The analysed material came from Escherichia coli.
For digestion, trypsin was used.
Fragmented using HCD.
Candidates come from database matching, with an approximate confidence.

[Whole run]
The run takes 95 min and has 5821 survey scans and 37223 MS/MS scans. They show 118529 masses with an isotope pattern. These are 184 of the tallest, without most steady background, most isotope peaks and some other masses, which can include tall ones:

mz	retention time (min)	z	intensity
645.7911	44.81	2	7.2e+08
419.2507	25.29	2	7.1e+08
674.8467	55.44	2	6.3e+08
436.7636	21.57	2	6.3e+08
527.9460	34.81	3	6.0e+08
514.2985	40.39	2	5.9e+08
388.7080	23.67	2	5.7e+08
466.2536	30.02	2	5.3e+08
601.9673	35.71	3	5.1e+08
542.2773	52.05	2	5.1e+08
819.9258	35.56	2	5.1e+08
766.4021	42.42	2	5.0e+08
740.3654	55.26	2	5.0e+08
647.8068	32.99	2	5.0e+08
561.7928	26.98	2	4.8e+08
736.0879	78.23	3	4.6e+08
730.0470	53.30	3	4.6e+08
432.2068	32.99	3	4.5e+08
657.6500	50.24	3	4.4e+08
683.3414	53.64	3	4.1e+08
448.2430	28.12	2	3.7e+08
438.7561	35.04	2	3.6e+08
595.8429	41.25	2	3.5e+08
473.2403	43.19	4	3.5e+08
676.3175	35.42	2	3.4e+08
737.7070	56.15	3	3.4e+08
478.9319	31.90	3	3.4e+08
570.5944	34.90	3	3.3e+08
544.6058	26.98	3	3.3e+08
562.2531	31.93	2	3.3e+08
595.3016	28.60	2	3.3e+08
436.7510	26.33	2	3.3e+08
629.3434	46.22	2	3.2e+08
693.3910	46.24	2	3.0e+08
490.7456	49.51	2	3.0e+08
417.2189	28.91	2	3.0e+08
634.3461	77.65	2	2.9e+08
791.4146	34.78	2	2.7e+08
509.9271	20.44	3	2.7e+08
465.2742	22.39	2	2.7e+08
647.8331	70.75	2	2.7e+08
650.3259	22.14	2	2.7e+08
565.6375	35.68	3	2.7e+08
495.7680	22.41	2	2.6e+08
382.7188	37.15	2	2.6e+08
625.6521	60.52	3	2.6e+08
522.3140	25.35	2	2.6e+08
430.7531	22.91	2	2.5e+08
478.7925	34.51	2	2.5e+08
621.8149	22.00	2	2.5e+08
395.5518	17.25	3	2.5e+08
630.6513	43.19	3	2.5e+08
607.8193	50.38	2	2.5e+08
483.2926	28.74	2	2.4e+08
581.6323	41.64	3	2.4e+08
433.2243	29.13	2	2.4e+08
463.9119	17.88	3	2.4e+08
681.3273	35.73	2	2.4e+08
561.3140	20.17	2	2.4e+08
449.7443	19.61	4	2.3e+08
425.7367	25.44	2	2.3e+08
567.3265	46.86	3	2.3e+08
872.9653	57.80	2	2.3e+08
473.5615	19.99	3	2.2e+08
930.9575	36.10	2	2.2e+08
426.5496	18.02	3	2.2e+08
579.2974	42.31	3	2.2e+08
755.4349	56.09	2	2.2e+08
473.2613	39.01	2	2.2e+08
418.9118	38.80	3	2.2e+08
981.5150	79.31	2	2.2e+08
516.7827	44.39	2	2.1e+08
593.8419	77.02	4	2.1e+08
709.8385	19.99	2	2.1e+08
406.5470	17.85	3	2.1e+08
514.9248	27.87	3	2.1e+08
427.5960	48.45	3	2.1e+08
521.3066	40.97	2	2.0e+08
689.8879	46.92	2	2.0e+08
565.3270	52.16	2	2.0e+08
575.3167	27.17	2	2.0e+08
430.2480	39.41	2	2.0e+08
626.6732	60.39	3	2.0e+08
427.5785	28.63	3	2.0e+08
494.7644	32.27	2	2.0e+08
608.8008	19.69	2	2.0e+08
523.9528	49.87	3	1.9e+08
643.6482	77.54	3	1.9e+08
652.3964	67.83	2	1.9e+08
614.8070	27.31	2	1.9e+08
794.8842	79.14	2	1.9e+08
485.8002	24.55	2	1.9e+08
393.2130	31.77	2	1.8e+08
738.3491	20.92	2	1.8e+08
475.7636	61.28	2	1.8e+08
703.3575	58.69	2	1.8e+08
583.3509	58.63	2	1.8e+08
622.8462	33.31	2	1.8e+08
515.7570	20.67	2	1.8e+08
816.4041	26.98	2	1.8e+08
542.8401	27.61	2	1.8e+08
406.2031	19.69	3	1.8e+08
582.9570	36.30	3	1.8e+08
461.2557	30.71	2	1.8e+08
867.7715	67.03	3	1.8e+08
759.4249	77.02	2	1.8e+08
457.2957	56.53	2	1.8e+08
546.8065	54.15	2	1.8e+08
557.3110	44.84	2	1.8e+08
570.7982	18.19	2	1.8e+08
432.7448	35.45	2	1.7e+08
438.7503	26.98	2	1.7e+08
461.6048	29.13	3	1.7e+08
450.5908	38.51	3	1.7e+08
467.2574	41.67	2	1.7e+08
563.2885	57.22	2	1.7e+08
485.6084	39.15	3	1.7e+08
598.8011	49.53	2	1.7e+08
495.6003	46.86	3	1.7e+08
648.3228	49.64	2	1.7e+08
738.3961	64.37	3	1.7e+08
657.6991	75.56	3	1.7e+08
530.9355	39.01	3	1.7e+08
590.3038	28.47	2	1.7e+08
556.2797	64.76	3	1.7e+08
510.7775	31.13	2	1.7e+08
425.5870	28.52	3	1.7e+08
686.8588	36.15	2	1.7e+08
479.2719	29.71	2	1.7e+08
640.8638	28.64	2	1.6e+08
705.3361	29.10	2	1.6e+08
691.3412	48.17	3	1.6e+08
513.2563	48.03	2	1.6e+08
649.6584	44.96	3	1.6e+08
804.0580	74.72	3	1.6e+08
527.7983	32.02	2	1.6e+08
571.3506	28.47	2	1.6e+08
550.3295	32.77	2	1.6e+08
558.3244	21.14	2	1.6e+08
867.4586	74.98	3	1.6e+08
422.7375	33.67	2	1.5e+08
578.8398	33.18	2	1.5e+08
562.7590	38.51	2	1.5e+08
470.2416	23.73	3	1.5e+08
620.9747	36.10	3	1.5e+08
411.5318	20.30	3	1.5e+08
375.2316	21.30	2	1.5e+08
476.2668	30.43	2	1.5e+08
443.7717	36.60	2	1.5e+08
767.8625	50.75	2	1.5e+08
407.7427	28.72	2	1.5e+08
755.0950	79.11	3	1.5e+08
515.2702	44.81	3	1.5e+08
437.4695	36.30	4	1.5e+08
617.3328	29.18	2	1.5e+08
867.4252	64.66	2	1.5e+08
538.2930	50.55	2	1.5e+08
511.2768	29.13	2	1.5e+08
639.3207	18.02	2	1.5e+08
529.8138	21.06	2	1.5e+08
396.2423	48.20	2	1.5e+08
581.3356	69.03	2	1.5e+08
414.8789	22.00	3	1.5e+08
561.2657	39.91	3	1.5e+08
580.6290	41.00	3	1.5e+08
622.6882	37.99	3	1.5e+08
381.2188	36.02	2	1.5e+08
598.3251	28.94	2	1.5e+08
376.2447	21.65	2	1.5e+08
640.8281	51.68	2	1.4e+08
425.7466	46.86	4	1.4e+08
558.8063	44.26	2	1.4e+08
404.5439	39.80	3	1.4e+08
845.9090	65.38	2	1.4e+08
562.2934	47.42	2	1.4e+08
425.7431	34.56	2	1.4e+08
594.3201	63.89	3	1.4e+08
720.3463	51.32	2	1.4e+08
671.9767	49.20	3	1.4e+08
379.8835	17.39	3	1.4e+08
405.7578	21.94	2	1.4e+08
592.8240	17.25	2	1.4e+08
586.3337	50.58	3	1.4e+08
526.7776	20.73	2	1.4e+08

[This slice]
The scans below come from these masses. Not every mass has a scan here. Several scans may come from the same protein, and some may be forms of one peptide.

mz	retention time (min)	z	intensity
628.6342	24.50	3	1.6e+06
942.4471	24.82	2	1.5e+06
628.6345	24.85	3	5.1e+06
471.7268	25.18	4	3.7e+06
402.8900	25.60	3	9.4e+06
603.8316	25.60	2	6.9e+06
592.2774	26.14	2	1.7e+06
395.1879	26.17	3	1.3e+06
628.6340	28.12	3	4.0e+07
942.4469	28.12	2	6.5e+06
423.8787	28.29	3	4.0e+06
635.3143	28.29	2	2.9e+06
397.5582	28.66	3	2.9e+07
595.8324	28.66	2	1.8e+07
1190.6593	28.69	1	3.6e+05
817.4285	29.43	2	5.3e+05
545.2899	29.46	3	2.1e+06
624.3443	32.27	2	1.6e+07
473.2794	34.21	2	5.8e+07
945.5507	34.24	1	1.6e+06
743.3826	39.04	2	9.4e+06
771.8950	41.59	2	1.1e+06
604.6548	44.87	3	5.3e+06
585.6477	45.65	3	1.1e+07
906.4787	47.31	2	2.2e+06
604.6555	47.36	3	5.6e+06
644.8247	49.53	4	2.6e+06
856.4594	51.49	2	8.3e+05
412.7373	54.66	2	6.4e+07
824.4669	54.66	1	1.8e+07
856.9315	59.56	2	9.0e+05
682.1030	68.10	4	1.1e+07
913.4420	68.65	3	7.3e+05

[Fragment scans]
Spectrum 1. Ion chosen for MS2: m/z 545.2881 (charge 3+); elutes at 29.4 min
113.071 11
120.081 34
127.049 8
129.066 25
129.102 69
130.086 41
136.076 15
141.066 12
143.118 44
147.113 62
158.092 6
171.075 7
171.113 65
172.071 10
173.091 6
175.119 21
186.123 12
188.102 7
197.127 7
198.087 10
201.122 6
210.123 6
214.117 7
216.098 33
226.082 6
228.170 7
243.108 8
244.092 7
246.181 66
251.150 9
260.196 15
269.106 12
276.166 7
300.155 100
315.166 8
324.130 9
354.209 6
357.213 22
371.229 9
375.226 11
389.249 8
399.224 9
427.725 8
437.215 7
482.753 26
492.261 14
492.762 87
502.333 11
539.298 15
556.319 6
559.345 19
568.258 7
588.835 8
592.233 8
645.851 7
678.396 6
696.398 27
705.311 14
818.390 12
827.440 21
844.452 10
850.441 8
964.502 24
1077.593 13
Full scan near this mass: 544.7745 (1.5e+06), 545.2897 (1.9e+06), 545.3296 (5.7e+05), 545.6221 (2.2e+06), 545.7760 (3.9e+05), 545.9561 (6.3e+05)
Annotation: 129.066 b2 | 129.102 y1-H2O | 130.086 y1-NH3 | 147.113 y1 | 226.082 b3-NH3 | 243.108 b3 | 260.196 y2 | 300.155 internal GEL | 315.166 internal TNV | 324.130 internal HGE | 437.215 internal HGEL | 482.753 y8^2 | 539.298 y9^2 | 559.345 y5 | 588.835 y10^2 | 645.851 y11^2 | 678.396 y6-H2O | 696.398 y6 | 827.440 y7 | 964.502 y8 | 1077.593 y9
Putative peptide: AGNTNVIHMHGELLK
P(correct): 0.99

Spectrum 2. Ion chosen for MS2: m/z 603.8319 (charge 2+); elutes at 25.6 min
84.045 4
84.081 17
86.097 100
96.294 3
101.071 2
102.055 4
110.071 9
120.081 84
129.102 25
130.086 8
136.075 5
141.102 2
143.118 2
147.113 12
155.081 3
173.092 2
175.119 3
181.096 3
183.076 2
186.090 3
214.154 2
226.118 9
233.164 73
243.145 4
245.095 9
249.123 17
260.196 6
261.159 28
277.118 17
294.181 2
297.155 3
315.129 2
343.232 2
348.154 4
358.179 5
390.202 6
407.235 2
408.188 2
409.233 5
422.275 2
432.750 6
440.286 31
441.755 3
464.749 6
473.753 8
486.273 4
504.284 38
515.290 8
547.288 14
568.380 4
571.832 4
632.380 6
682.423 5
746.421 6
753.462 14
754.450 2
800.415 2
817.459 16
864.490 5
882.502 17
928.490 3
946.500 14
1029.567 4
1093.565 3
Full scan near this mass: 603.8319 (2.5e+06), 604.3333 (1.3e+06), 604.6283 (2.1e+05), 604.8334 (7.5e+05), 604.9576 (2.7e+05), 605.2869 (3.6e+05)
Annotation: 84.045 E-H2O immonium | 84.081 K-NH3 immonium | 86.097 L/I immonium | 102.055 E immonium | 120.081 F immonium | 129.102 y1-H2O | 130.086 y1-NH3 | 147.113 y1 | 233.164 a2 | 243.145 b2-H2O | 245.095 internal PM[Oxidation] | 249.123 internal FE-CO | 260.196 y2 | 261.159 b2 | 277.118 internal FE | 315.129 internal EAN | 343.232 y3-CH4SO | 348.154 internal FEA | 358.179 internal PM[Oxidation]L | 390.202 b3 | 407.235 y3 | 409.233 y7^2 | 440.286 y4-CH4SO | 441.755 y8-CH4SO^2 | 464.749 y8-H2O^2 | 473.753 y8^2 | 486.273 y4-H2O | 504.284 y4 | 515.290 y9-CH4SO^2 | 547.288 y9^2 | 568.380 y5-CH4SO | 571.832 precursor-CH4SO^2 | 632.380 y5 | 682.423 y6-CH4SO | 746.421 y6 | 753.462 y7-CH4SO | 817.459 y7 | 882.502 y8-CH4SO | 928.490 y8-H2O | 946.500 y8 | 1029.567 y9-CH4SO | 1093.565 y9
Putative peptide: IFEANKPM[Oxidation]LK
P(correct): 0.99

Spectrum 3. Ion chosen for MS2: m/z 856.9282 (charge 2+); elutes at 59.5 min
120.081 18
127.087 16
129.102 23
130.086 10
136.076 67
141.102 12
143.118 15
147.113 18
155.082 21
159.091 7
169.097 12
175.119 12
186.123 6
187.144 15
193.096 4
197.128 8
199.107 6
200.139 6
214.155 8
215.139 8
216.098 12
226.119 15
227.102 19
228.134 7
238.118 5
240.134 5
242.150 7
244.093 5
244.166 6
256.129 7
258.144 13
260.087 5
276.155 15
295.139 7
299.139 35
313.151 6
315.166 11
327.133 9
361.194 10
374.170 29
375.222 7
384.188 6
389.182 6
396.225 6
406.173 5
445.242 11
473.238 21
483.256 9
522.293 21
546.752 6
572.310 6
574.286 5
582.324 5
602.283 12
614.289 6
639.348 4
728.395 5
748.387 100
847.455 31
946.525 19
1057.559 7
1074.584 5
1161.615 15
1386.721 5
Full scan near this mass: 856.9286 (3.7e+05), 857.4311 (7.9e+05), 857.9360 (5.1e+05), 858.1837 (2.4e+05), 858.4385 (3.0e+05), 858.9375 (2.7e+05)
Annotation: 120.081 F immonium | 127.087 internal GP-CO | 129.102 y1-H2O | 130.086 y1-NH3 | 136.076 Y immonium | 141.102 internal PA-CO | 147.113 y1 | 155.082 internal GP | 169.097 internal PA | 197.128 internal VP | 199.107 internal PE-CO | 200.139 internal QV-CO | 216.098 internal SQ | 226.119 internal GPA | 227.102 internal PE | 228.134 internal QV | 238.118 internal PAS-H2O | 256.129 internal PAS | 258.144 y2-H2O | 276.155 y2 | 299.139 a2 | 313.151 internal GPAS | 315.166 internal SQV | 327.133 b2 | 374.170 internal PEF | 375.222 y3 | 384.188 internal PASQ | 389.182 internal YGPA | 473.238 internal VPEF | 483.256 internal PASQV | 522.293 y4 | 572.310 y10-H2O^2 | 582.324 internal PASQVV | 602.283 internal PEFVE | 748.387 y6 | 847.455 y7 | 946.525 y8 | 1057.559 y9-NH3 | 1074.584 y9 | 1161.615 y10 | 1386.721 y13
Putative peptide: YYGPASQVVPEFVEK
P(correct): 0.99

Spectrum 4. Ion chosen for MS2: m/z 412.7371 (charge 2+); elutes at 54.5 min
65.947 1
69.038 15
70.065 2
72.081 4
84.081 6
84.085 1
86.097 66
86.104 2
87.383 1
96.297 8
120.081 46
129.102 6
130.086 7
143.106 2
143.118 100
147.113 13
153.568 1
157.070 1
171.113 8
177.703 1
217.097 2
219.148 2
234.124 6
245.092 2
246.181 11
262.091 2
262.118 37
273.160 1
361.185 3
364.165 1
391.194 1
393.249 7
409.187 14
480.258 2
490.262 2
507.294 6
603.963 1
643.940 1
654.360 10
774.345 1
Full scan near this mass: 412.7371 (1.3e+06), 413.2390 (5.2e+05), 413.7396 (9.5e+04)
Annotation: 72.081 V immonium | 84.081 K-NH3 immonium | 86.097 L/I immonium | 120.081 F immonium | 129.102 y1-H2O | 130.086 y1-NH3 | 143.118 a2 | 147.113 y1 | 171.113 b2 | 234.124 internal FN-CO | 246.181 y2 | 262.118 internal FN | 361.185 internal NFV | 393.249 y3 | 409.187 internal FNF | 490.262 y4-NH3 | 507.294 y4 | 654.360 y5
Putative peptide: GLFNFVK
P(correct): 0.99

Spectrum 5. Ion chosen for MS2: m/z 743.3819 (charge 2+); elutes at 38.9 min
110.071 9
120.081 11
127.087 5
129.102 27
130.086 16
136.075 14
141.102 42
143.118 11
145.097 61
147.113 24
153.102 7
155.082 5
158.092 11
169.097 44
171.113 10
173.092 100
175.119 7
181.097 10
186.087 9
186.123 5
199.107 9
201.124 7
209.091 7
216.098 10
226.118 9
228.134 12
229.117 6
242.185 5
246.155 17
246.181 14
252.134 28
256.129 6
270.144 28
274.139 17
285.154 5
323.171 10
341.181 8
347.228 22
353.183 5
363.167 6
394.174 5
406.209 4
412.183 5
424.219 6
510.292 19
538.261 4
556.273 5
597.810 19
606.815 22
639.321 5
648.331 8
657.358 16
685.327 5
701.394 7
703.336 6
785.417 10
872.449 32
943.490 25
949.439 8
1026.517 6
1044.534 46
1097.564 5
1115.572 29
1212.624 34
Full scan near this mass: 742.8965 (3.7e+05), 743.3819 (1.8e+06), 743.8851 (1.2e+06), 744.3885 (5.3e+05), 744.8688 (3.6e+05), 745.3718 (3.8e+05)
Annotation: 120.081 F immonium | 129.102 y1-H2O | 130.086 y1-NH3 | 136.075 Y immonium | 141.102 internal PA-CO | 145.097 a2 | 147.113 y1 | 155.082 b2-H2O | 169.097 internal PA | 171.113 internal TP-CO | 173.092 b2 | 181.097 internal TP-H2O | 199.107 internal TP | 201.124 internal TV | 216.098 internal SQ | 246.181 y2 | 252.134 internal ATP-H2O | 256.129 b3-H2O | 270.144 internal ATP | 274.139 b3 | 341.181 internal ATPA | 347.228 y3 | 353.183 b4-H2O | 363.167 internal SQF | 394.174 internal FYT-H2O | 412.183 internal FYT | 424.219 b5-H2O | 510.292 y4 | 556.273 internal PATASQ | 597.810 y11-H2O^2 | 606.815 y11^2 | 648.331 y12-H2O^2 | 657.358 y5 | 785.417 y6 | 872.449 y7 | 943.490 y8 | 1026.517 y9-H2O | 1044.534 y9 | 1097.564 y10-H2O | 1115.572 y10 | 1212.624 y11
Putative peptide: TATPATASQFYTVK
P(correct): 0.99

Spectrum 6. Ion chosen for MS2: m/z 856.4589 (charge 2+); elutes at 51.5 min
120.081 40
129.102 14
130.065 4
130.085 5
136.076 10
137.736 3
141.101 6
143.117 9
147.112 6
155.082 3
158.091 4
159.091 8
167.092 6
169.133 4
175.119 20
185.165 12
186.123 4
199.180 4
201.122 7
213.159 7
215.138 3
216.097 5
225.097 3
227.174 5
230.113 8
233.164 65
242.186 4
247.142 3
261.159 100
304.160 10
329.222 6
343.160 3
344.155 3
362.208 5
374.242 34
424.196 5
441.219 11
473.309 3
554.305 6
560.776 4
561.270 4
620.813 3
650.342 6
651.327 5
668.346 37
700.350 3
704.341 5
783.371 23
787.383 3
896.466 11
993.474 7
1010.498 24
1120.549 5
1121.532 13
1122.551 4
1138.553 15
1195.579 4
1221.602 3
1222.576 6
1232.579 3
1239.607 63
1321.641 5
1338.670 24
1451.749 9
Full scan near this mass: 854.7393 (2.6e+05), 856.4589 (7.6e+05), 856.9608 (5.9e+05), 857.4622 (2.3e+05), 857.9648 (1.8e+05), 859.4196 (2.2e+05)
Annotation: 120.081 F immonium | 158.091 y1-NH3 | 175.119 y1 | 185.165 internal LV-CO | 199.180 internal LL-CO | 201.122 internal VT | 213.159 internal LV | 227.174 internal LL | 230.113 internal TQ | 233.164 a2 | 261.159 b2 | 304.160 y2 | 343.160 internal NID | 344.155 internal TQN | 374.242 b3 | 424.196 y3-NH3 | 441.219 y3 | 473.309 b4 | 554.305 y4 | 560.776 y9-H2O^2 | 561.270 y9-NH3^2 | 650.342 y5-H2O | 651.327 y5-NH3 | 668.346 y5 | 783.371 y6 | 896.466 y7 | 993.474 y8-NH3 | 1010.498 y8 | 1120.549 y9-H2O | 1121.532 y9-NH3 | 1138.553 y9 | 1221.602 y10-H2O | 1222.576 y10-NH3 | 1239.607 y10 | 1321.641 y11-NH3 | 1338.670 y11 | 1451.749 y12
Putative peptide: FLLVTQNIDNLHER
P(correct): 0.99

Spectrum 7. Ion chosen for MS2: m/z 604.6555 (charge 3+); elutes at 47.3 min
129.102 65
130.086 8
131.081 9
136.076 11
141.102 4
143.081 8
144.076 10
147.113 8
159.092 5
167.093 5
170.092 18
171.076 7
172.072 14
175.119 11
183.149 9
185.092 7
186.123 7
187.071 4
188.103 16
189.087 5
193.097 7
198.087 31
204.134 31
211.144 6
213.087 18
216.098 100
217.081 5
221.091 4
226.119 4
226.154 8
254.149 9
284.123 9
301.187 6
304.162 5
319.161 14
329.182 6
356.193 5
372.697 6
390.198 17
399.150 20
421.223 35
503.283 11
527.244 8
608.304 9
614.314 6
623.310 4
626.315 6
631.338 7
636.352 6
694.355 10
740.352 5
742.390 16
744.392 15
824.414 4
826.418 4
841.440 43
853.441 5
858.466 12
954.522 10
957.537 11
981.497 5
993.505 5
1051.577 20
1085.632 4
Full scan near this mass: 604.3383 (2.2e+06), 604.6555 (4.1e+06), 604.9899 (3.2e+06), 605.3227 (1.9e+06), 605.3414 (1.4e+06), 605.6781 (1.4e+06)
Annotation: 129.102 y1-H2O | 130.086 y1-NH3 | 131.081 a1 | 147.113 y1 | 183.149 internal IP-CO | 185.092 internal PD-CO | 186.123 y2-H2O | 187.071 internal DA | 188.103 a2 | 198.087 b2-H2O | 204.134 y2 | 211.144 internal IP | 213.087 internal PD | 216.098 b2 | 284.123 internal PDA | 301.187 a3 | 319.161 y3 | 329.182 b3 | 356.193 internal NIQ | 390.198 y4 | 399.150 internal PDAD | 421.223 y8-NH3^2 | 503.283 y5 | 527.244 internal PDADK | 614.314 y6-NH3 | 626.315 internal PDADKV | 631.338 y6 | 636.352 y12^2 | 742.390 y14^2 | 824.414 b16-H2O^2 | 841.440 y8-NH3 | 858.466 y8 | 957.537 y9 | 1085.632 y10
Putative peptide: [Carbamidomethyl]-TGIPDADKVNIQIADGK
P(correct): 0.70

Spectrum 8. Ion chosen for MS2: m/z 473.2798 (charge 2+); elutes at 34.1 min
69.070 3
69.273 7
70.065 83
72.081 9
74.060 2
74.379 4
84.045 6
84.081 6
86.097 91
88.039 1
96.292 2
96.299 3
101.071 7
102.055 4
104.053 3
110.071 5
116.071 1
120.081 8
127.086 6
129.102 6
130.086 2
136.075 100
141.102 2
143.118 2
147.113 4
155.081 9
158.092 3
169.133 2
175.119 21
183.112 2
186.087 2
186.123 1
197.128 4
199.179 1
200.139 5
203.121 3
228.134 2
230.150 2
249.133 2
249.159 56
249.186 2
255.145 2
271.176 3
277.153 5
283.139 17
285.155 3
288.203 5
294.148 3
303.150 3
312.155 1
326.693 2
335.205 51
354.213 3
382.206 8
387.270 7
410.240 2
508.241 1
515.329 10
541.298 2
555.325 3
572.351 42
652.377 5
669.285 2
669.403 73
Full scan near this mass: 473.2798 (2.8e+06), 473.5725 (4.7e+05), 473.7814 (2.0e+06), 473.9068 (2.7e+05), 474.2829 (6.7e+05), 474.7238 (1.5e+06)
Annotation: 70.065 P immonium | 72.081 V immonium | 84.045 Q-NH3 immonium | 86.097 L/I immonium | 101.071 Q immonium | 127.086 internal PG-CO | 136.075 Y immonium | 155.081 internal PG | 158.092 y1-NH3 | 175.119 y1 | 186.087 internal GQ | 200.139 internal QV-CO | 228.134 internal QV | 249.159 a2 | 271.176 y2-NH3 | 277.153 b2 | 283.139 internal PGQ | 285.155 internal GQV | 288.203 y2 | 326.693 y6-NH3^2 | 335.205 y6^2 | 382.206 internal PGQV | 387.270 y3 | 515.329 y4 | 555.325 y5-NH3 | 572.351 y5 | 652.377 y6-NH3 | 669.403 y6
Putative peptide: IYPGQVLR
P(correct): 0.99

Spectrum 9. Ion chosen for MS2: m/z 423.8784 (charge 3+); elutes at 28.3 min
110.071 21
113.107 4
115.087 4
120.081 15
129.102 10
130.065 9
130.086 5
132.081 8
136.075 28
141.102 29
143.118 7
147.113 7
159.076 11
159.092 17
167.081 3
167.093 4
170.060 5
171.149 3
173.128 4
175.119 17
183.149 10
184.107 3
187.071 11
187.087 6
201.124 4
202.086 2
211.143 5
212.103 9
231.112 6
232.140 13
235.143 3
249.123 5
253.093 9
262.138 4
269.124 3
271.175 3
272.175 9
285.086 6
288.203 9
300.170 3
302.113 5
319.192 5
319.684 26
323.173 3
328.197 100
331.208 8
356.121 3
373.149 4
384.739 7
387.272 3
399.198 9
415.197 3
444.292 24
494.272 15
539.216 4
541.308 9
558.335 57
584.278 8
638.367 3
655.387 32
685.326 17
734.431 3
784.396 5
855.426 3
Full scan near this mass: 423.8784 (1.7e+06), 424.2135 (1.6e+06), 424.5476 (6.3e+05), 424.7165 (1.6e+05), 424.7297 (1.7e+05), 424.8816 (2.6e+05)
Annotation: 110.071 H immonium | 129.102 y1-H2O | 130.086 y1-NH3 | 147.113 y1 | 159.092 W immonium | 262.138 y2 | 272.175 a2 | 300.170 b2 | 399.198 y3 | 415.197 b3 | 584.278 y5 | 685.326 y6 | 784.396 y7 | 855.426 y8
Putative peptide: LWDAVTGQHDK
P(correct): 0.98

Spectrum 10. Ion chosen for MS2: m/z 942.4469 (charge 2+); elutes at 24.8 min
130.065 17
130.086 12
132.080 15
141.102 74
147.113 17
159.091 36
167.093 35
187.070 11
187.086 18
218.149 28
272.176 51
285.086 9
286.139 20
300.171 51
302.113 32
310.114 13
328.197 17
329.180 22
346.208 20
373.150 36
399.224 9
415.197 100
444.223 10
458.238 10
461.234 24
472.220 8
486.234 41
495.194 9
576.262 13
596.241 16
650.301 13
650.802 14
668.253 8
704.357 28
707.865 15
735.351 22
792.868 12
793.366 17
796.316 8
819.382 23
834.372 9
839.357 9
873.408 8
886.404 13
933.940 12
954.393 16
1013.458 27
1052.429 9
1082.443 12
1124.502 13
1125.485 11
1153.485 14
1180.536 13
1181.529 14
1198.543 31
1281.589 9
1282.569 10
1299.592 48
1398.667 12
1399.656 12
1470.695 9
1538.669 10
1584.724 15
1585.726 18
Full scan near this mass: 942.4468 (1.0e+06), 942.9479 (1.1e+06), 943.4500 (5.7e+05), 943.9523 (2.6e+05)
Compared with scan 9, this peptide measures about 614.27 Da heavier. Recurring here: that scan's b2, b3 and y1. Shifted by that mass: scan 9's y3 to 1013.458 (y8 here), y5 to 1198.543 (y10 here), y6 to 1299.592 (y11 here), y7 to 1398.667 (y12 here).
Annotation: 130.086 y1-NH3 | 147.113 y1 | 159.091 W immonium | 187.070 internal DA | 218.149 y2 | 272.176 a2 | 286.139 internal DAV | 300.171 b2 | 302.113 internal WD | 310.114 internal H[Carbamidomethyl]D | 328.197 y3-H2O | 329.180 y3-NH3 | 346.208 y3 | 373.150 internal WDA | 415.197 b3 | 458.238 a4 | 461.234 y4 | 472.220 internal WDAV | 486.234 b4 | 495.194 internal GQH[Carbamidomethyl]D | 576.262 y5 | 650.301 y11^2 | 650.802 y11^2 M+1 | 704.357 y6 | 735.351 y13^2 | 792.868 y14^2 | 793.366 y14^2 M+1 | 819.382 y7 | 933.940 precursor-NH3^2 | 1013.458 y8 | 1124.502 y9-NH3 | 1180.536 b10 | 1181.529 b10 M+1 | 1198.543 y10 | 1281.589 y11-H2O | 1282.569 y11-NH3 | 1299.592 y11 | 1398.667 y12 | 1584.724 y14 | 1585.726 y14 M+1
Putative peptide: LWDAVTGQH[Carbamidomethyl]DKDDQAK
P(correct): 0.90

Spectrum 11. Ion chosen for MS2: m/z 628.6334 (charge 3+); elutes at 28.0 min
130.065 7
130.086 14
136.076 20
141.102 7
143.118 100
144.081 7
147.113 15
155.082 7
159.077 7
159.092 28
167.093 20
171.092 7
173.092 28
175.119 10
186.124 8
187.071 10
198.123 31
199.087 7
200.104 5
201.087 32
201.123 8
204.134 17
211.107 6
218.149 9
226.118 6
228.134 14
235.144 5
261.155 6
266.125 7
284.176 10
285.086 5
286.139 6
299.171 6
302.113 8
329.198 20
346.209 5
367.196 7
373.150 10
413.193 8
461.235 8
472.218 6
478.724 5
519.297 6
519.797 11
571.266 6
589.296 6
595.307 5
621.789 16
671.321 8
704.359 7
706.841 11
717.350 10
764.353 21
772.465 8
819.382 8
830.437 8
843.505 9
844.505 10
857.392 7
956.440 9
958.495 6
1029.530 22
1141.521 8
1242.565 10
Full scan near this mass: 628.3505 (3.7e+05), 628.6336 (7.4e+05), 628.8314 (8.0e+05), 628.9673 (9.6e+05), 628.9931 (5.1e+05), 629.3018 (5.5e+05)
The same neutral mass as scan 10, at another charge, but 3 min later. A modification may sit on another residue here, which would move the fragments between the two sites. The peaks in common include scan 10's y1, y2, y3, y4, y6 and y7.
Annotation: 130.086 y1-NH3 | 143.118 a1 | 147.113 y1 | 159.077 internal TG | 159.092 W immonium | 187.071 internal DA | 200.104 internal QA | 201.123 y2-NH3 | 218.149 y2 | 266.125 internal QH | 286.139 internal DAV | 302.113 internal WD | 329.198 a2 | 346.209 y3 | 373.150 internal WDA | 461.235 y4 | 472.218 b3 | 478.724 y8^2 | 571.266 y10^2 | 621.789 y11^2 | 671.321 y12^2 | 704.359 y6 | 706.841 y13^2 | 764.353 y14^2 | 819.382 y7 | 857.392 y15^2 | 956.440 y8 | 1141.521 y10 | 1242.565 y11
Putative peptide: [Carbamidomethyl]-LWDAVTGQHDKDDQAK
P(correct): 0.85

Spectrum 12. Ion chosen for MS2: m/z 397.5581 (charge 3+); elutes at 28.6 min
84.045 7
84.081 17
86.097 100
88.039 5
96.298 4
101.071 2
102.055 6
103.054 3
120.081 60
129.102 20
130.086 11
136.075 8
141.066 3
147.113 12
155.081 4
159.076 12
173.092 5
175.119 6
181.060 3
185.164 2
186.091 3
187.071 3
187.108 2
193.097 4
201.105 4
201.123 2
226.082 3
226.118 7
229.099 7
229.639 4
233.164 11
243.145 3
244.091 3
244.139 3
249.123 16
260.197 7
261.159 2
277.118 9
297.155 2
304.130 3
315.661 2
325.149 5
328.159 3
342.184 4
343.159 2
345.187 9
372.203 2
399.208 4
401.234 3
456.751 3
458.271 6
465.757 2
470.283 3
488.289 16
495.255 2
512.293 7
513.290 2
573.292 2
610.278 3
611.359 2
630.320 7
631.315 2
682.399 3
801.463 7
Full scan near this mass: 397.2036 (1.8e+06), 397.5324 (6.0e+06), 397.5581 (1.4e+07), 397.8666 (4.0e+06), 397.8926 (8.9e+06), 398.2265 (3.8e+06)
Against scan 2, this peptide measures about 16.00 Da lighter. Shared peaks include that scan's b2, y1 and y2. Shifted by that mass, divided by the ion's charge: scan 2's y4 to 488.289, y7 to 801.463, y7^2 to 401.234, y8^2 to 465.757.
Annotation: 84.045 E-H2O immonium | 84.081 K-NH3 immonium | 86.097 L/I immonium | 102.055 E immonium | 120.081 F immonium | 129.102 y1-H2O | 130.086 y1-NH3 | 147.113 y1 | 201.105 internal PM-CO | 229.099 internal PM | 233.164 a2 | 243.145 b2-H2O | 249.123 internal FE-CO | 260.197 y2 | 261.159 b2 | 277.118 internal FE | 342.184 internal PML | 401.234 y7^2 | 456.751 y8-H2O^2 | 465.757 y8^2 | 488.289 y4 | 801.463 y7
Putative peptide: IFEANKPMLK
P(correct): 0.99

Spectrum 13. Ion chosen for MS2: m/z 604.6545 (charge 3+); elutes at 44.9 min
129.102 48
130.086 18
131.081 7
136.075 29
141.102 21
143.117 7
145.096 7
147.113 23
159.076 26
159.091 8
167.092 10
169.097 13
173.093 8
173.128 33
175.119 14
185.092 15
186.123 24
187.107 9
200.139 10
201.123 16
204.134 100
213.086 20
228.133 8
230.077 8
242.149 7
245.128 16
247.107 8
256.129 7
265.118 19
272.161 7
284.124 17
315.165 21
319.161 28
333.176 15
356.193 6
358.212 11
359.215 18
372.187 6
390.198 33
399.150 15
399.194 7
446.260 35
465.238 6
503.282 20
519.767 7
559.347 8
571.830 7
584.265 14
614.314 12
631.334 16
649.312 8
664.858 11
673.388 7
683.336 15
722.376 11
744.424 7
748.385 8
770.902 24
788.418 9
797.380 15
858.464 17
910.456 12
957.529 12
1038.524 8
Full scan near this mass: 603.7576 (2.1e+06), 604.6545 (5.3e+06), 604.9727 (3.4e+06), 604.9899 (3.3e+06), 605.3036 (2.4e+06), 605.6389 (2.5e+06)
Annotation: 129.102 y1-H2O | 130.086 y1-NH3 | 131.081 a2 | 147.113 y1 | 159.076 b2 | 186.123 y2-H2O | 187.107 y2-NH3 | 204.134 y2 | 272.161 b3 | 284.124 internal PDA | 319.161 y3 | 356.193 internal NIQ | 372.187 y4-H2O | 390.198 y4 | 399.150 internal PDAD | 503.282 y5 | 571.830 y10^2 | 584.265 internal PDADK[Carbamidomethyl] | 614.314 y6-NH3 | 631.334 y6 | 664.858 y12^2 | 683.336 internal PDADK[Carbamidomethyl]V | 722.376 y13^2 | 744.424 y7 | 770.902 y14^2 | 858.464 y8 | 957.529 y9
Putative peptide: TGIPDADK[Carbamidomethyl]VNIQIADGK
P(correct): 0.85
Not ruled out: TGIPDAD[Carbamidomethyl]KVNIQIADGK, probability 0.05
The doubt is over which residue is modified.

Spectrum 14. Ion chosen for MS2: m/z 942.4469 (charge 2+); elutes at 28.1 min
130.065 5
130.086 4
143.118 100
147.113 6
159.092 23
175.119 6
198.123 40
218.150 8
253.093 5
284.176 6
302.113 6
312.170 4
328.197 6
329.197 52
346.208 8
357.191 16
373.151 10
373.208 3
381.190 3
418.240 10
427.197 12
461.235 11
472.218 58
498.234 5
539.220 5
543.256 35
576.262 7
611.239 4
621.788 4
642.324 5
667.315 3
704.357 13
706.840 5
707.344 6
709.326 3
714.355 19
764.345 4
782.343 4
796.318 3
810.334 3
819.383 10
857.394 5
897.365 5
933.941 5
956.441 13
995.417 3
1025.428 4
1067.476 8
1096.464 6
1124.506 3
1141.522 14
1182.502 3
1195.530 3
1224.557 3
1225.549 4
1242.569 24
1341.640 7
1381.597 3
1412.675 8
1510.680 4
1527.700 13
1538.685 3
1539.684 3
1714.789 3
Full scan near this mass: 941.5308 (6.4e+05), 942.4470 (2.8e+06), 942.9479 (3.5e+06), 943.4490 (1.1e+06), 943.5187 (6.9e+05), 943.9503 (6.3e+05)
The same precursor as scan 10, but 3 min later. A modification may sit on another residue here, which would move the fragments between the two sites. The peaks in common include scan 10's y1, y2, y3, y4, y5, y6 and y7.
Annotation: 130.086 y1-NH3 | 143.118 a1 | 147.113 y1 | 159.092 W immonium | 218.150 y2 | 253.093 internal HD | 302.113 internal WD | 328.197 y3-H2O | 329.197 a2 | 346.208 y3 | 357.191 b2 | 373.151 internal WDA | 381.190 internal HDK | 461.235 y4 | 472.218 b3 | 543.256 b4 | 576.262 y5 | 621.788 y11^2 | 642.324 b5 | 704.357 y6 | 706.840 y13^2 | 707.344 y13^2 M+1 | 819.383 y7 | 857.394 y15^2 | 933.941 precursor-NH3^2 | 956.441 y8 | 1067.476 y9-NH3 | 1141.522 y10 | 1224.557 y11-H2O | 1225.549 y11-NH3 | 1242.569 y11 | 1341.640 y12 | 1412.675 y13 | 1510.680 y14-NH3 | 1527.700 y14 | 1538.685 b13 | 1539.684 b13 M+1
Putative peptide: [Carbamidomethyl]-LWDAVTGQHDKDDQAK
P(correct): 0.85

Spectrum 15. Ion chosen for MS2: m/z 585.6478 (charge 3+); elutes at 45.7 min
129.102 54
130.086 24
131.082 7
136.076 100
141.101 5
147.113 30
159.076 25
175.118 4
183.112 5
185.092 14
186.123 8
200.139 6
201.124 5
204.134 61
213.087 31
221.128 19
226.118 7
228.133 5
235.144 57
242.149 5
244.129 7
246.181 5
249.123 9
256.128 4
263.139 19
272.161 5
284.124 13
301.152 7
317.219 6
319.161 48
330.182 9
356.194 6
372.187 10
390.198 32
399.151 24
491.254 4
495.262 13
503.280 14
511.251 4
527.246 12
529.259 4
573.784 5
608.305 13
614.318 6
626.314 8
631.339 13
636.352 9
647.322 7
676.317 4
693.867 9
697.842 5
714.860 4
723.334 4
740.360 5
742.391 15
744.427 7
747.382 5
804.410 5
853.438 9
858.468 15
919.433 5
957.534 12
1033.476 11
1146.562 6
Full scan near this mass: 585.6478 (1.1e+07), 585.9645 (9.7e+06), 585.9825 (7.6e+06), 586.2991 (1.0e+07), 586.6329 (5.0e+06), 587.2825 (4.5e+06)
Against scan 13, the neutral mass is about 57.02 Da lighter. The peaks in common include scan 13's y2, y3, y4, y5, y6, y7, y8 and y9. Shifted by that mass, divided by the ion's charge: scan 13's y12^2 to 636.352, y13^2 to 693.867, y14^2 to 742.391.
Annotation: 129.102 y1-H2O | 130.086 y1-NH3 | 131.082 a2 | 147.113 y1 | 159.076 b2 | 186.123 y2-H2O | 204.134 y2 | 272.161 b3 | 284.124 internal PDA | 301.152 y3-H2O | 319.161 y3 | 356.194 internal NIQ | 372.187 y4-H2O | 390.198 y4 | 399.151 internal PDAD | 495.262 y14^3 | 503.280 y5 | 527.246 internal PDADK | 614.318 y6-NH3 | 626.314 internal PDADKV | 631.339 y6 | 636.352 y12^2 | 693.867 y13^2 | 742.391 y14^2 | 744.427 y7 | 858.468 y8 | 957.534 y9
Putative peptide: TGIPDADKVNIQIADGK
P(correct): 0.99
Another precursor seems to contribute: VYVTFLNDKDEDAVK (3+, m/z 585.96): 246.181 y2 | 263.139 b2 | 317.219 y3 | 676.317 y6 | 804.410 y7 | 919.433 y8 | 1033.476 y9 | 1146.562 y10

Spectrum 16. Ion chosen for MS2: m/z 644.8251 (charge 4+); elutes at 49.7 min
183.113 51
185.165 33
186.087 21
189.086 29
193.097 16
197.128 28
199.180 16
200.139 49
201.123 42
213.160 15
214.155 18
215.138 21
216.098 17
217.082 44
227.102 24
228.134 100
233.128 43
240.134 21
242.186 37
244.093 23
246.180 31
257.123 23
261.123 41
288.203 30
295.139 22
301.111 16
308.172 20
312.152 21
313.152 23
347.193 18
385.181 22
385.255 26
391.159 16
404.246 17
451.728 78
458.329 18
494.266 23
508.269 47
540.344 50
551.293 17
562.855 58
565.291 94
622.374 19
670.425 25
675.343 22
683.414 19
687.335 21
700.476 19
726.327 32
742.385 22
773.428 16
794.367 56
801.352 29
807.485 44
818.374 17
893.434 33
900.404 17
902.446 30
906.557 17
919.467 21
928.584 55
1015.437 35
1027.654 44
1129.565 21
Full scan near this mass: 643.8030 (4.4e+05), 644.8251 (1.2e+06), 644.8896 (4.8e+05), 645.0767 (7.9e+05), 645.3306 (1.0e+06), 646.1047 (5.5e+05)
Annotation: 295.139 internal PSQ-H2O | 301.111 internal GNE | 308.172 b2 | 312.152 y5^2 | 313.152 internal PSQ | 347.193 y3 | 391.159 internal NEF | 451.728 b8^2 | 494.266 y4 | 508.269 b9^2 | 565.291 b10^2 | 794.367 y7 | 893.434 y8 | 902.446 b8 | 1129.565 b10
Putative peptide: LH[Carbamidomethyl]GAHTVELNLEPSQVGNEFAEK
P(correct): 0.30

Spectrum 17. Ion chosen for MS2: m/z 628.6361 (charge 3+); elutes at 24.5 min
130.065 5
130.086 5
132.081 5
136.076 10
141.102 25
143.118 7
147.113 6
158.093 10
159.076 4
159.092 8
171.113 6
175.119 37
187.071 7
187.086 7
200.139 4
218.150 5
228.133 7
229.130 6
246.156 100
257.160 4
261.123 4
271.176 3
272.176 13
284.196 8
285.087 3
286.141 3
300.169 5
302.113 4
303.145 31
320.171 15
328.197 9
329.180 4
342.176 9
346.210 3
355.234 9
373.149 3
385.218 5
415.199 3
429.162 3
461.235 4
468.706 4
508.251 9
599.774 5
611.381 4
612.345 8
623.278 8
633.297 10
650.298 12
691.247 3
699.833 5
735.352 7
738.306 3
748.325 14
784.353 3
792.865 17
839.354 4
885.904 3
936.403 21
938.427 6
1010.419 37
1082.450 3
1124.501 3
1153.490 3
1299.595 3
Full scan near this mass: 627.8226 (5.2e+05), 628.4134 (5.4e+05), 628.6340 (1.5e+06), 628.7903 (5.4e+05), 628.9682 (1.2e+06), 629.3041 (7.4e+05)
Annotation: 130.086 y1-NH3 | 147.113 y1 | 159.092 W immonium | 200.139 y2-H2O | 218.150 y2 | 272.176 a2 | 300.169 b2 | 328.197 y3-H2O | 329.180 y3-NH3 | 346.210 y3 | 415.199 b3 | 461.235 y4 | 599.774 y10^2 | 650.298 y11^2 | 699.833 y12^2 | 735.352 y13^2 | 784.353 y14-NH3^2 | 792.865 y14^2 | 885.904 y15^2 | 1124.501 y9-NH3 | 1299.595 y11
Putative peptide: LWDAVTGQH[Carbamidomethyl]DKDDQAK
P(correct): 0.45
Not ruled out: LWDAVTGQHDK[Carbamidomethyl]DDQAK, probability 0.10; LWDAVTGQHD[Carbamidomethyl]KDDQAK, probability 0.05; LWDAVTGQHDKD[Carbamidomethyl]DQAK, probability 0.05
The doubt is over which residue is modified.

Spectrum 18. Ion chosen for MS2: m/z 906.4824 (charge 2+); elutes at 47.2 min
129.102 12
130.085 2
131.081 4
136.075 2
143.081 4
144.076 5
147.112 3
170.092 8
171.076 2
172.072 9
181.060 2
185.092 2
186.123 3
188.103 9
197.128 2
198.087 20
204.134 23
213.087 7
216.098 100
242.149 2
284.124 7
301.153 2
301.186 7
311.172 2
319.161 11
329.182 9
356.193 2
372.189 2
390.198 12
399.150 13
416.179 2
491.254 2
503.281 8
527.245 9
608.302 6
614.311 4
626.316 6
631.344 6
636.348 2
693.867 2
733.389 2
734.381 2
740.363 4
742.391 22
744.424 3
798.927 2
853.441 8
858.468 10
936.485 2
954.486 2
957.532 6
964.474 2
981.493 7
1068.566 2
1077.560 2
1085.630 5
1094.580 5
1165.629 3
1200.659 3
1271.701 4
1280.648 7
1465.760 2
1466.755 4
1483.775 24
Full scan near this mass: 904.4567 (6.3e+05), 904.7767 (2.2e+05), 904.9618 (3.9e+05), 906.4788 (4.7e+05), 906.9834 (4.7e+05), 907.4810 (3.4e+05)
Same neutral mass as scan 13, in a different charge state, but 2 min later. A modification may sit on another residue here, which would move the fragments between the two sites. The peaks in common include scan 13's y2, y3, y4, y5, y6, y7, y8 and y9.
Annotation: 129.102 y1-H2O | 130.085 y1-NH3 | 131.081 a1 | 147.112 y1 | 185.092 internal PD-CO | 186.123 y2-H2O | 188.103 a2 | 198.087 b2-H2O | 204.134 y2 | 213.087 internal PD | 216.098 b2 | 242.149 internal IQ | 284.124 internal PDA | 301.153 y3-H2O | 301.186 a3 | 311.172 b3-H2O | 319.161 y3 | 329.182 b3 | 356.193 internal NIQ | 372.189 y4-H2O | 390.198 y4 | 399.150 internal PDAD | 503.281 y5 | 527.245 internal PDADK | 614.311 y6-NH3 | 626.316 internal PDADKV | 631.344 y6 | 636.348 y12^2 | 693.867 y13^2 | 733.389 y14-H2O^2 | 742.391 y14^2 | 744.424 y7 | 798.927 y15^2 | 858.468 y8 | 936.485 b9-H2O | 954.486 b9 | 957.532 y9 | 1085.630 y10 | 1200.659 y11 | 1271.701 y12 | 1465.760 y14-H2O | 1466.755 y14-NH3 | 1483.775 y14
Putative peptide: [Carbamidomethyl]-TGIPDADKVNIQIADGK
P(correct): 0.70

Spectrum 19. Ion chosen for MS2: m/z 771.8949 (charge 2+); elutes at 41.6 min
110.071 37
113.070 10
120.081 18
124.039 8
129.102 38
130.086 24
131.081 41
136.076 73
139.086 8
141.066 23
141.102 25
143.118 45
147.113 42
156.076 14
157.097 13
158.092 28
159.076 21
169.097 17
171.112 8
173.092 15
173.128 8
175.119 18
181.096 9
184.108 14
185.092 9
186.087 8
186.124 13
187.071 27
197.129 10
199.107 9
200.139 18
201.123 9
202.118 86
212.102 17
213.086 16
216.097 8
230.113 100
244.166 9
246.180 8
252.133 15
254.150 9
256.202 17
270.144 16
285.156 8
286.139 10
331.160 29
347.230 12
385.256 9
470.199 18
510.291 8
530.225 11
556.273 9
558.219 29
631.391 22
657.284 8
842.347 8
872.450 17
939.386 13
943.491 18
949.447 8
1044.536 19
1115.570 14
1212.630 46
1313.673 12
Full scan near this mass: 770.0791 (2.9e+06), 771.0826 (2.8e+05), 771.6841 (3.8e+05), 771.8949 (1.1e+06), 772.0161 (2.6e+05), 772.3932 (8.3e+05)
Compared with scan 5, this peptide measures about 57.03 Da heavier. The peaks in common include scan 5's y2, y3, y4, y7, y8, y9, y10 and y11. Shifted by that mass: scan 5's b2 to 230.113, b3 to 331.160.
Annotation: 120.081 F immonium | 129.102 y1-H2O | 130.086 y1-NH3 | 131.081 a1 | 136.076 Y immonium | 141.102 internal PA-CO | 147.113 y1 | 159.076 b1 | 169.097 internal PA | 171.112 internal TP-CO | 173.092 internal AT | 173.128 internal TV-CO | 181.096 internal TP-H2O | 199.107 internal TP | 201.123 internal TV | 202.118 a2 | 212.102 b2-H2O | 216.097 internal SQ | 230.113 b2 | 246.180 y2 | 252.133 internal ATP-H2O | 270.144 internal ATP | 331.160 b3 | 347.230 y3 | 510.291 y4 | 556.273 internal PATASQ | 872.450 y7 | 943.491 y8 | 1044.536 y9 | 1115.570 y10 | 1212.630 y11 | 1313.673 y12
Putative peptide: [Carbamidomethyl]-TATPATASQFYTVK
P(correct): 0.85

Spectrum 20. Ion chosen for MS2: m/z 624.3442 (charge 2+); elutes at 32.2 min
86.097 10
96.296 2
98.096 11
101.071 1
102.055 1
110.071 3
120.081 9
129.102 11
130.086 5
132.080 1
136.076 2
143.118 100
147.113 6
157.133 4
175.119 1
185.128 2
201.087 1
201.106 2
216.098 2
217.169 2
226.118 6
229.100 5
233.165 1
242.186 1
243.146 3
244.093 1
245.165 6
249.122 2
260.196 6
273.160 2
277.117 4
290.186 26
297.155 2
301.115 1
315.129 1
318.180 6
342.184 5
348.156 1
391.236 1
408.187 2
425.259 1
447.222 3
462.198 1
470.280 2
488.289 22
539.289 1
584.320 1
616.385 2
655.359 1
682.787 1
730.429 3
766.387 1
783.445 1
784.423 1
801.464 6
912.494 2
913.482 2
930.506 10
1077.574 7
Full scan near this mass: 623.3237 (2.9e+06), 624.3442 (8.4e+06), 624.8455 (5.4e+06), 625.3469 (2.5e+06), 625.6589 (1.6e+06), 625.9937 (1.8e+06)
Against scan 12, this peptide measures about 57.02 Da heavier. Shared peaks include scan 12's y1, y2, y4 and y7. Shifted by that mass: that scan's b2 to 318.180.
Annotation: 86.097 L/I immonium | 102.055 E immonium | 120.081 F immonium | 129.102 y1-H2O | 130.086 y1-NH3 | 143.118 a1 | 147.113 y1 | 201.087 internal EA | 201.106 internal PM-CO | 229.100 internal PM | 242.186 y2-H2O | 243.146 internal NK | 249.122 internal FE-CO | 260.196 y2 | 277.117 internal FE | 290.186 a2 | 315.129 internal EAN | 318.180 b2 | 342.184 internal PML | 348.156 internal FEA | 391.236 y3 | 447.222 b3 | 462.198 internal FEAN | 470.280 y4-H2O | 488.289 y4 | 539.289 y9^2 | 616.385 y5 | 730.429 y6 | 801.464 y7 | 912.494 y8-H2O | 913.482 y8-NH3 | 930.506 y8 | 1077.574 y9
Putative peptide: [Carbamidomethyl]-IFEANKPMLK
P(correct): 0.85

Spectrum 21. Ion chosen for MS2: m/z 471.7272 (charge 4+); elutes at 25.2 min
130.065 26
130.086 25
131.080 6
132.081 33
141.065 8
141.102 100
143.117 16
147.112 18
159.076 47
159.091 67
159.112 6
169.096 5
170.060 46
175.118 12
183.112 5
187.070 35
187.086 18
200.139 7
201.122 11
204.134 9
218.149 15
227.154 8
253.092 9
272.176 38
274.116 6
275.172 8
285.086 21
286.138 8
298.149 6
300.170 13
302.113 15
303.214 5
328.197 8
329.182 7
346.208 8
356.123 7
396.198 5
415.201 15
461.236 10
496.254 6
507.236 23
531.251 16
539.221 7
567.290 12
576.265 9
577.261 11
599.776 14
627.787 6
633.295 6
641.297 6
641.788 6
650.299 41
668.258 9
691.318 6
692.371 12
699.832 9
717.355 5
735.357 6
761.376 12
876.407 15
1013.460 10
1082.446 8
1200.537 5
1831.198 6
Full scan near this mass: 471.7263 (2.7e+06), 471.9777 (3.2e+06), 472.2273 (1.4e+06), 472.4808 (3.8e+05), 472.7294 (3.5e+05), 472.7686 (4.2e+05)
The same neutral mass as scan 10, at another charge and at about the same time. A modification may sit on another residue here, which would move the fragments between the two sites. The peaks in common include scan 10's y1, y2, y3, y4, y5, y8, y11^2 and y13^2.
Annotation: 130.086 y1-NH3 | 131.080 internal TG-CO | 141.065 internal TG-H2O | 147.112 y1 | 159.076 internal TG | 159.091 W immonium | 187.070 internal DA | 200.139 y2-H2O | 201.122 y2-NH3 | 218.149 y2 | 253.092 internal HD | 272.176 a2 | 286.138 internal DAV | 300.170 b2 | 302.113 internal WD | 328.197 y3-H2O | 329.182 y3-NH3 | 346.208 y3 | 415.201 b3 | 461.236 y4 | 507.236 y8^2 | 567.290 b5-H2O | 576.265 y5 | 599.776 y10^2 | 641.297 y11-H2O^2 | 641.788 y11-NH3^2 | 650.299 y11^2 | 691.318 y12-NH3^2 | 699.832 y12^2 | 735.357 y13^2 | 761.376 y6 | 876.407 y7 | 1013.460 y8
Putative peptide: LWDAVTGQHDK[Carbamidomethyl]DDQAK
P(correct): 0.60
Not ruled out: LWDAVTGQHDKD[Carbamidomethyl]DQAK, probability 0.10
The doubt is over which residue is modified.

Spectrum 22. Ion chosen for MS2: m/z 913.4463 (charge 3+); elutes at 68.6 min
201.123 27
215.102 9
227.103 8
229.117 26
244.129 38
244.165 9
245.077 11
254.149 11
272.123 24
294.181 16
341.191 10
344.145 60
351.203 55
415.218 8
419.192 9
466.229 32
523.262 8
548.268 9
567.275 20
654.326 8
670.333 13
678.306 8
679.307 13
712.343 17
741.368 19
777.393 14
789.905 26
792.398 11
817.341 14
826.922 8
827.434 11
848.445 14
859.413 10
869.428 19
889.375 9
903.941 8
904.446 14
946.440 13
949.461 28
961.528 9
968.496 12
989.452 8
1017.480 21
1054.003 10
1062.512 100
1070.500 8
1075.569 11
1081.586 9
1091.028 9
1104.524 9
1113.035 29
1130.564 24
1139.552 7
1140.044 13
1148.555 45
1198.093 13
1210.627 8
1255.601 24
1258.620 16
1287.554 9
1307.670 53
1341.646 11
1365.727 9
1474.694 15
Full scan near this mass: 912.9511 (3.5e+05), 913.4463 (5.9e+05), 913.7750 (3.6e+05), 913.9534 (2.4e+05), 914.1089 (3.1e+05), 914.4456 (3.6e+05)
Annotation: 201.123 a2 | 215.102 internal DV | 227.103 internal PE | 229.117 b2 | 245.077 internal ED | 344.145 b3 | 523.262 y4 | 670.333 y5 | 741.368 y6 | 789.905 y13^2 | 869.428 y7 | 949.461 y16^2 | 968.496 y8 | 1054.003 y18-NH3^2 | 1062.512 y18^2 | 1081.586 y9 | 1104.524 y19-NH3^2 | 1113.035 y19^2 | 1139.552 y20-H2O^2 | 1140.044 y20-NH3^2 | 1148.555 y20^2 | 1198.093 y21^2 | 1210.627 y10 | 1255.601 y22^2 | 1307.670 y11
Putative peptide: VEDVATPEGFDRDPELVQAFYNAR
P(correct): 0.90

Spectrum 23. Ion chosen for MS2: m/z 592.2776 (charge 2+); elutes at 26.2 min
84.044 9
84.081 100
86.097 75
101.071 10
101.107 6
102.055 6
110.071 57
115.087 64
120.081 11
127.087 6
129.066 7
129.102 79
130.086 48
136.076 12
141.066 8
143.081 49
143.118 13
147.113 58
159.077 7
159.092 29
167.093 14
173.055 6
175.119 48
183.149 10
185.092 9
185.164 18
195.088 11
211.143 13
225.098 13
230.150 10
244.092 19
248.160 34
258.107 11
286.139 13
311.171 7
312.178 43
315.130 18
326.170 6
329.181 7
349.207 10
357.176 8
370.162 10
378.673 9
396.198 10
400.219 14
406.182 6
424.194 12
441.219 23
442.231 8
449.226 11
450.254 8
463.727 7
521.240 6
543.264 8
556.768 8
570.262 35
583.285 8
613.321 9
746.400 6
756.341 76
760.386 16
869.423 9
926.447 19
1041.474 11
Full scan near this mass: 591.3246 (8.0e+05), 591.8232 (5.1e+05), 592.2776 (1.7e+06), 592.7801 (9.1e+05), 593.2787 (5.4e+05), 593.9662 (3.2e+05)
Annotation: 84.044 E-H2O immonium | 86.097 L/I immonium | 102.055 E immonium | 110.071 H immonium | 115.087 a2 | 143.081 b2 | 159.092 W immonium | 173.055 internal DG | 175.119 y1 | 244.092 internal ADG | 258.107 b3 | 286.139 internal DGL | 312.178 y2 | 315.130 b4 | 357.176 internal ADGL | 370.162 y5-NH3^2 | 378.673 y5^2 | 424.194 y3-NH3 | 441.219 y3 | 463.727 y7^2 | 521.240 y8^2 | 570.262 y4 | 756.341 y5 | 869.423 y6 | 926.447 y7 | 1041.474 y8
Putative peptide: AADGLWEEHR
P(correct): 0.99

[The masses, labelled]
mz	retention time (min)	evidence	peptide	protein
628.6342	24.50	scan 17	LWDAVTGQH[Carbamidomethyl]DKDDQAK (only a guess)	kbp, if the peptide is right
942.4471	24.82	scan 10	LWDAVTGQH[Carbamidomethyl]DKDDQAK	kbp
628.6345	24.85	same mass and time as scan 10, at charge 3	LWDAVTGQH[Carbamidomethyl]DKDDQAK	kbp
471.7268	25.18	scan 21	LWDAVTGQHDK[Carbamidomethyl]DDQAK (uncertain)	kbp, if the peptide is right
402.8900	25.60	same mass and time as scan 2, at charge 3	IFEANKPM[Oxidation]LK	kbp
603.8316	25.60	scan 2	IFEANKPM[Oxidation]LK	kbp
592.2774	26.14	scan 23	AADGLWEEHR	cobB
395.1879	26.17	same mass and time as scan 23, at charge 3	AADGLWEEHR	cobB
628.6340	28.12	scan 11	[Carbamidomethyl]-LWDAVTGQHDKDDQAK	kbp
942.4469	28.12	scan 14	[Carbamidomethyl]-LWDAVTGQHDKDDQAK	kbp
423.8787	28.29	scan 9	LWDAVTGQHDK	kbp
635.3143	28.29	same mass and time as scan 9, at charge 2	LWDAVTGQHDK	kbp
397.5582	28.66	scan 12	IFEANKPMLK	kbp
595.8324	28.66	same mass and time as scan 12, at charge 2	IFEANKPMLK	kbp
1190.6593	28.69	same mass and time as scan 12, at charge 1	IFEANKPMLK	kbp
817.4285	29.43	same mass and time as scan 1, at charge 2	AGNTNVIHMHGELLK	cobB
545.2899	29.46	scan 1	AGNTNVIHMHGELLK	cobB
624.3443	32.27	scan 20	[Carbamidomethyl]-IFEANKPMLK	kbp
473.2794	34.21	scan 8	IYPGQVLR	kbp
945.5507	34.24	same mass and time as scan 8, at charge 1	IYPGQVLR	kbp
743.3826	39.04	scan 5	TATPATASQFYTVK	kbp
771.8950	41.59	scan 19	[Carbamidomethyl]-TATPATASQFYTVK	kbp
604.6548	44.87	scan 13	TGIPDADK[Carbamidomethyl]VNIQIADGK (site uncertain)	kbp
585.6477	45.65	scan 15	TGIPDADKVNIQIADGK	kbp
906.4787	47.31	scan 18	[Carbamidomethyl]-TGIPDADKVNIQIADGK (uncertain)	kbp, if the peptide is right
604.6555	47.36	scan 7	[Carbamidomethyl]-TGIPDADKVNIQIADGK (uncertain)	kbp, if the peptide is right
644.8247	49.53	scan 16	LH[Carbamidomethyl]GAHTVELNLEPSQVGNEFAEK (only a guess)	cobB, if the peptide is right
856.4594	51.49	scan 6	FLLVTQNIDNLHER	cobB
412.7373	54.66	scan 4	GLFNFVK	kbp
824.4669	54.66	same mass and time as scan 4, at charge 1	GLFNFVK	kbp
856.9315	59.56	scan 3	YYGPASQVVPEFVEK	cobB
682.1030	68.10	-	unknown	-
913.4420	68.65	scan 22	VEDVATPEGFDRDPELVQAFYNAR	cobB

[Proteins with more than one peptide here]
- Scans 1, 3, 6, 22 and 23: 5 peptides of NAD-dependent protein deacylase (cobB, Q8X8E0). These scans cover residues 62-95, 124-152 and 254-268 of its 273 residues. Scan 16 may belong here too.
- Scans 2, 4, 5, 8, 9, 10, 11, 12, 13, 14, 15, 19 and 20: 7 peptides of Potassium binding protein Kbp (kbp, P0ADE6). These scans cover residues 2-8, 14-29, 38-54, 89-102, 124-133 and 138-145 of its 149 residues. Scans 7, 17, 18 and 21 may belong here too.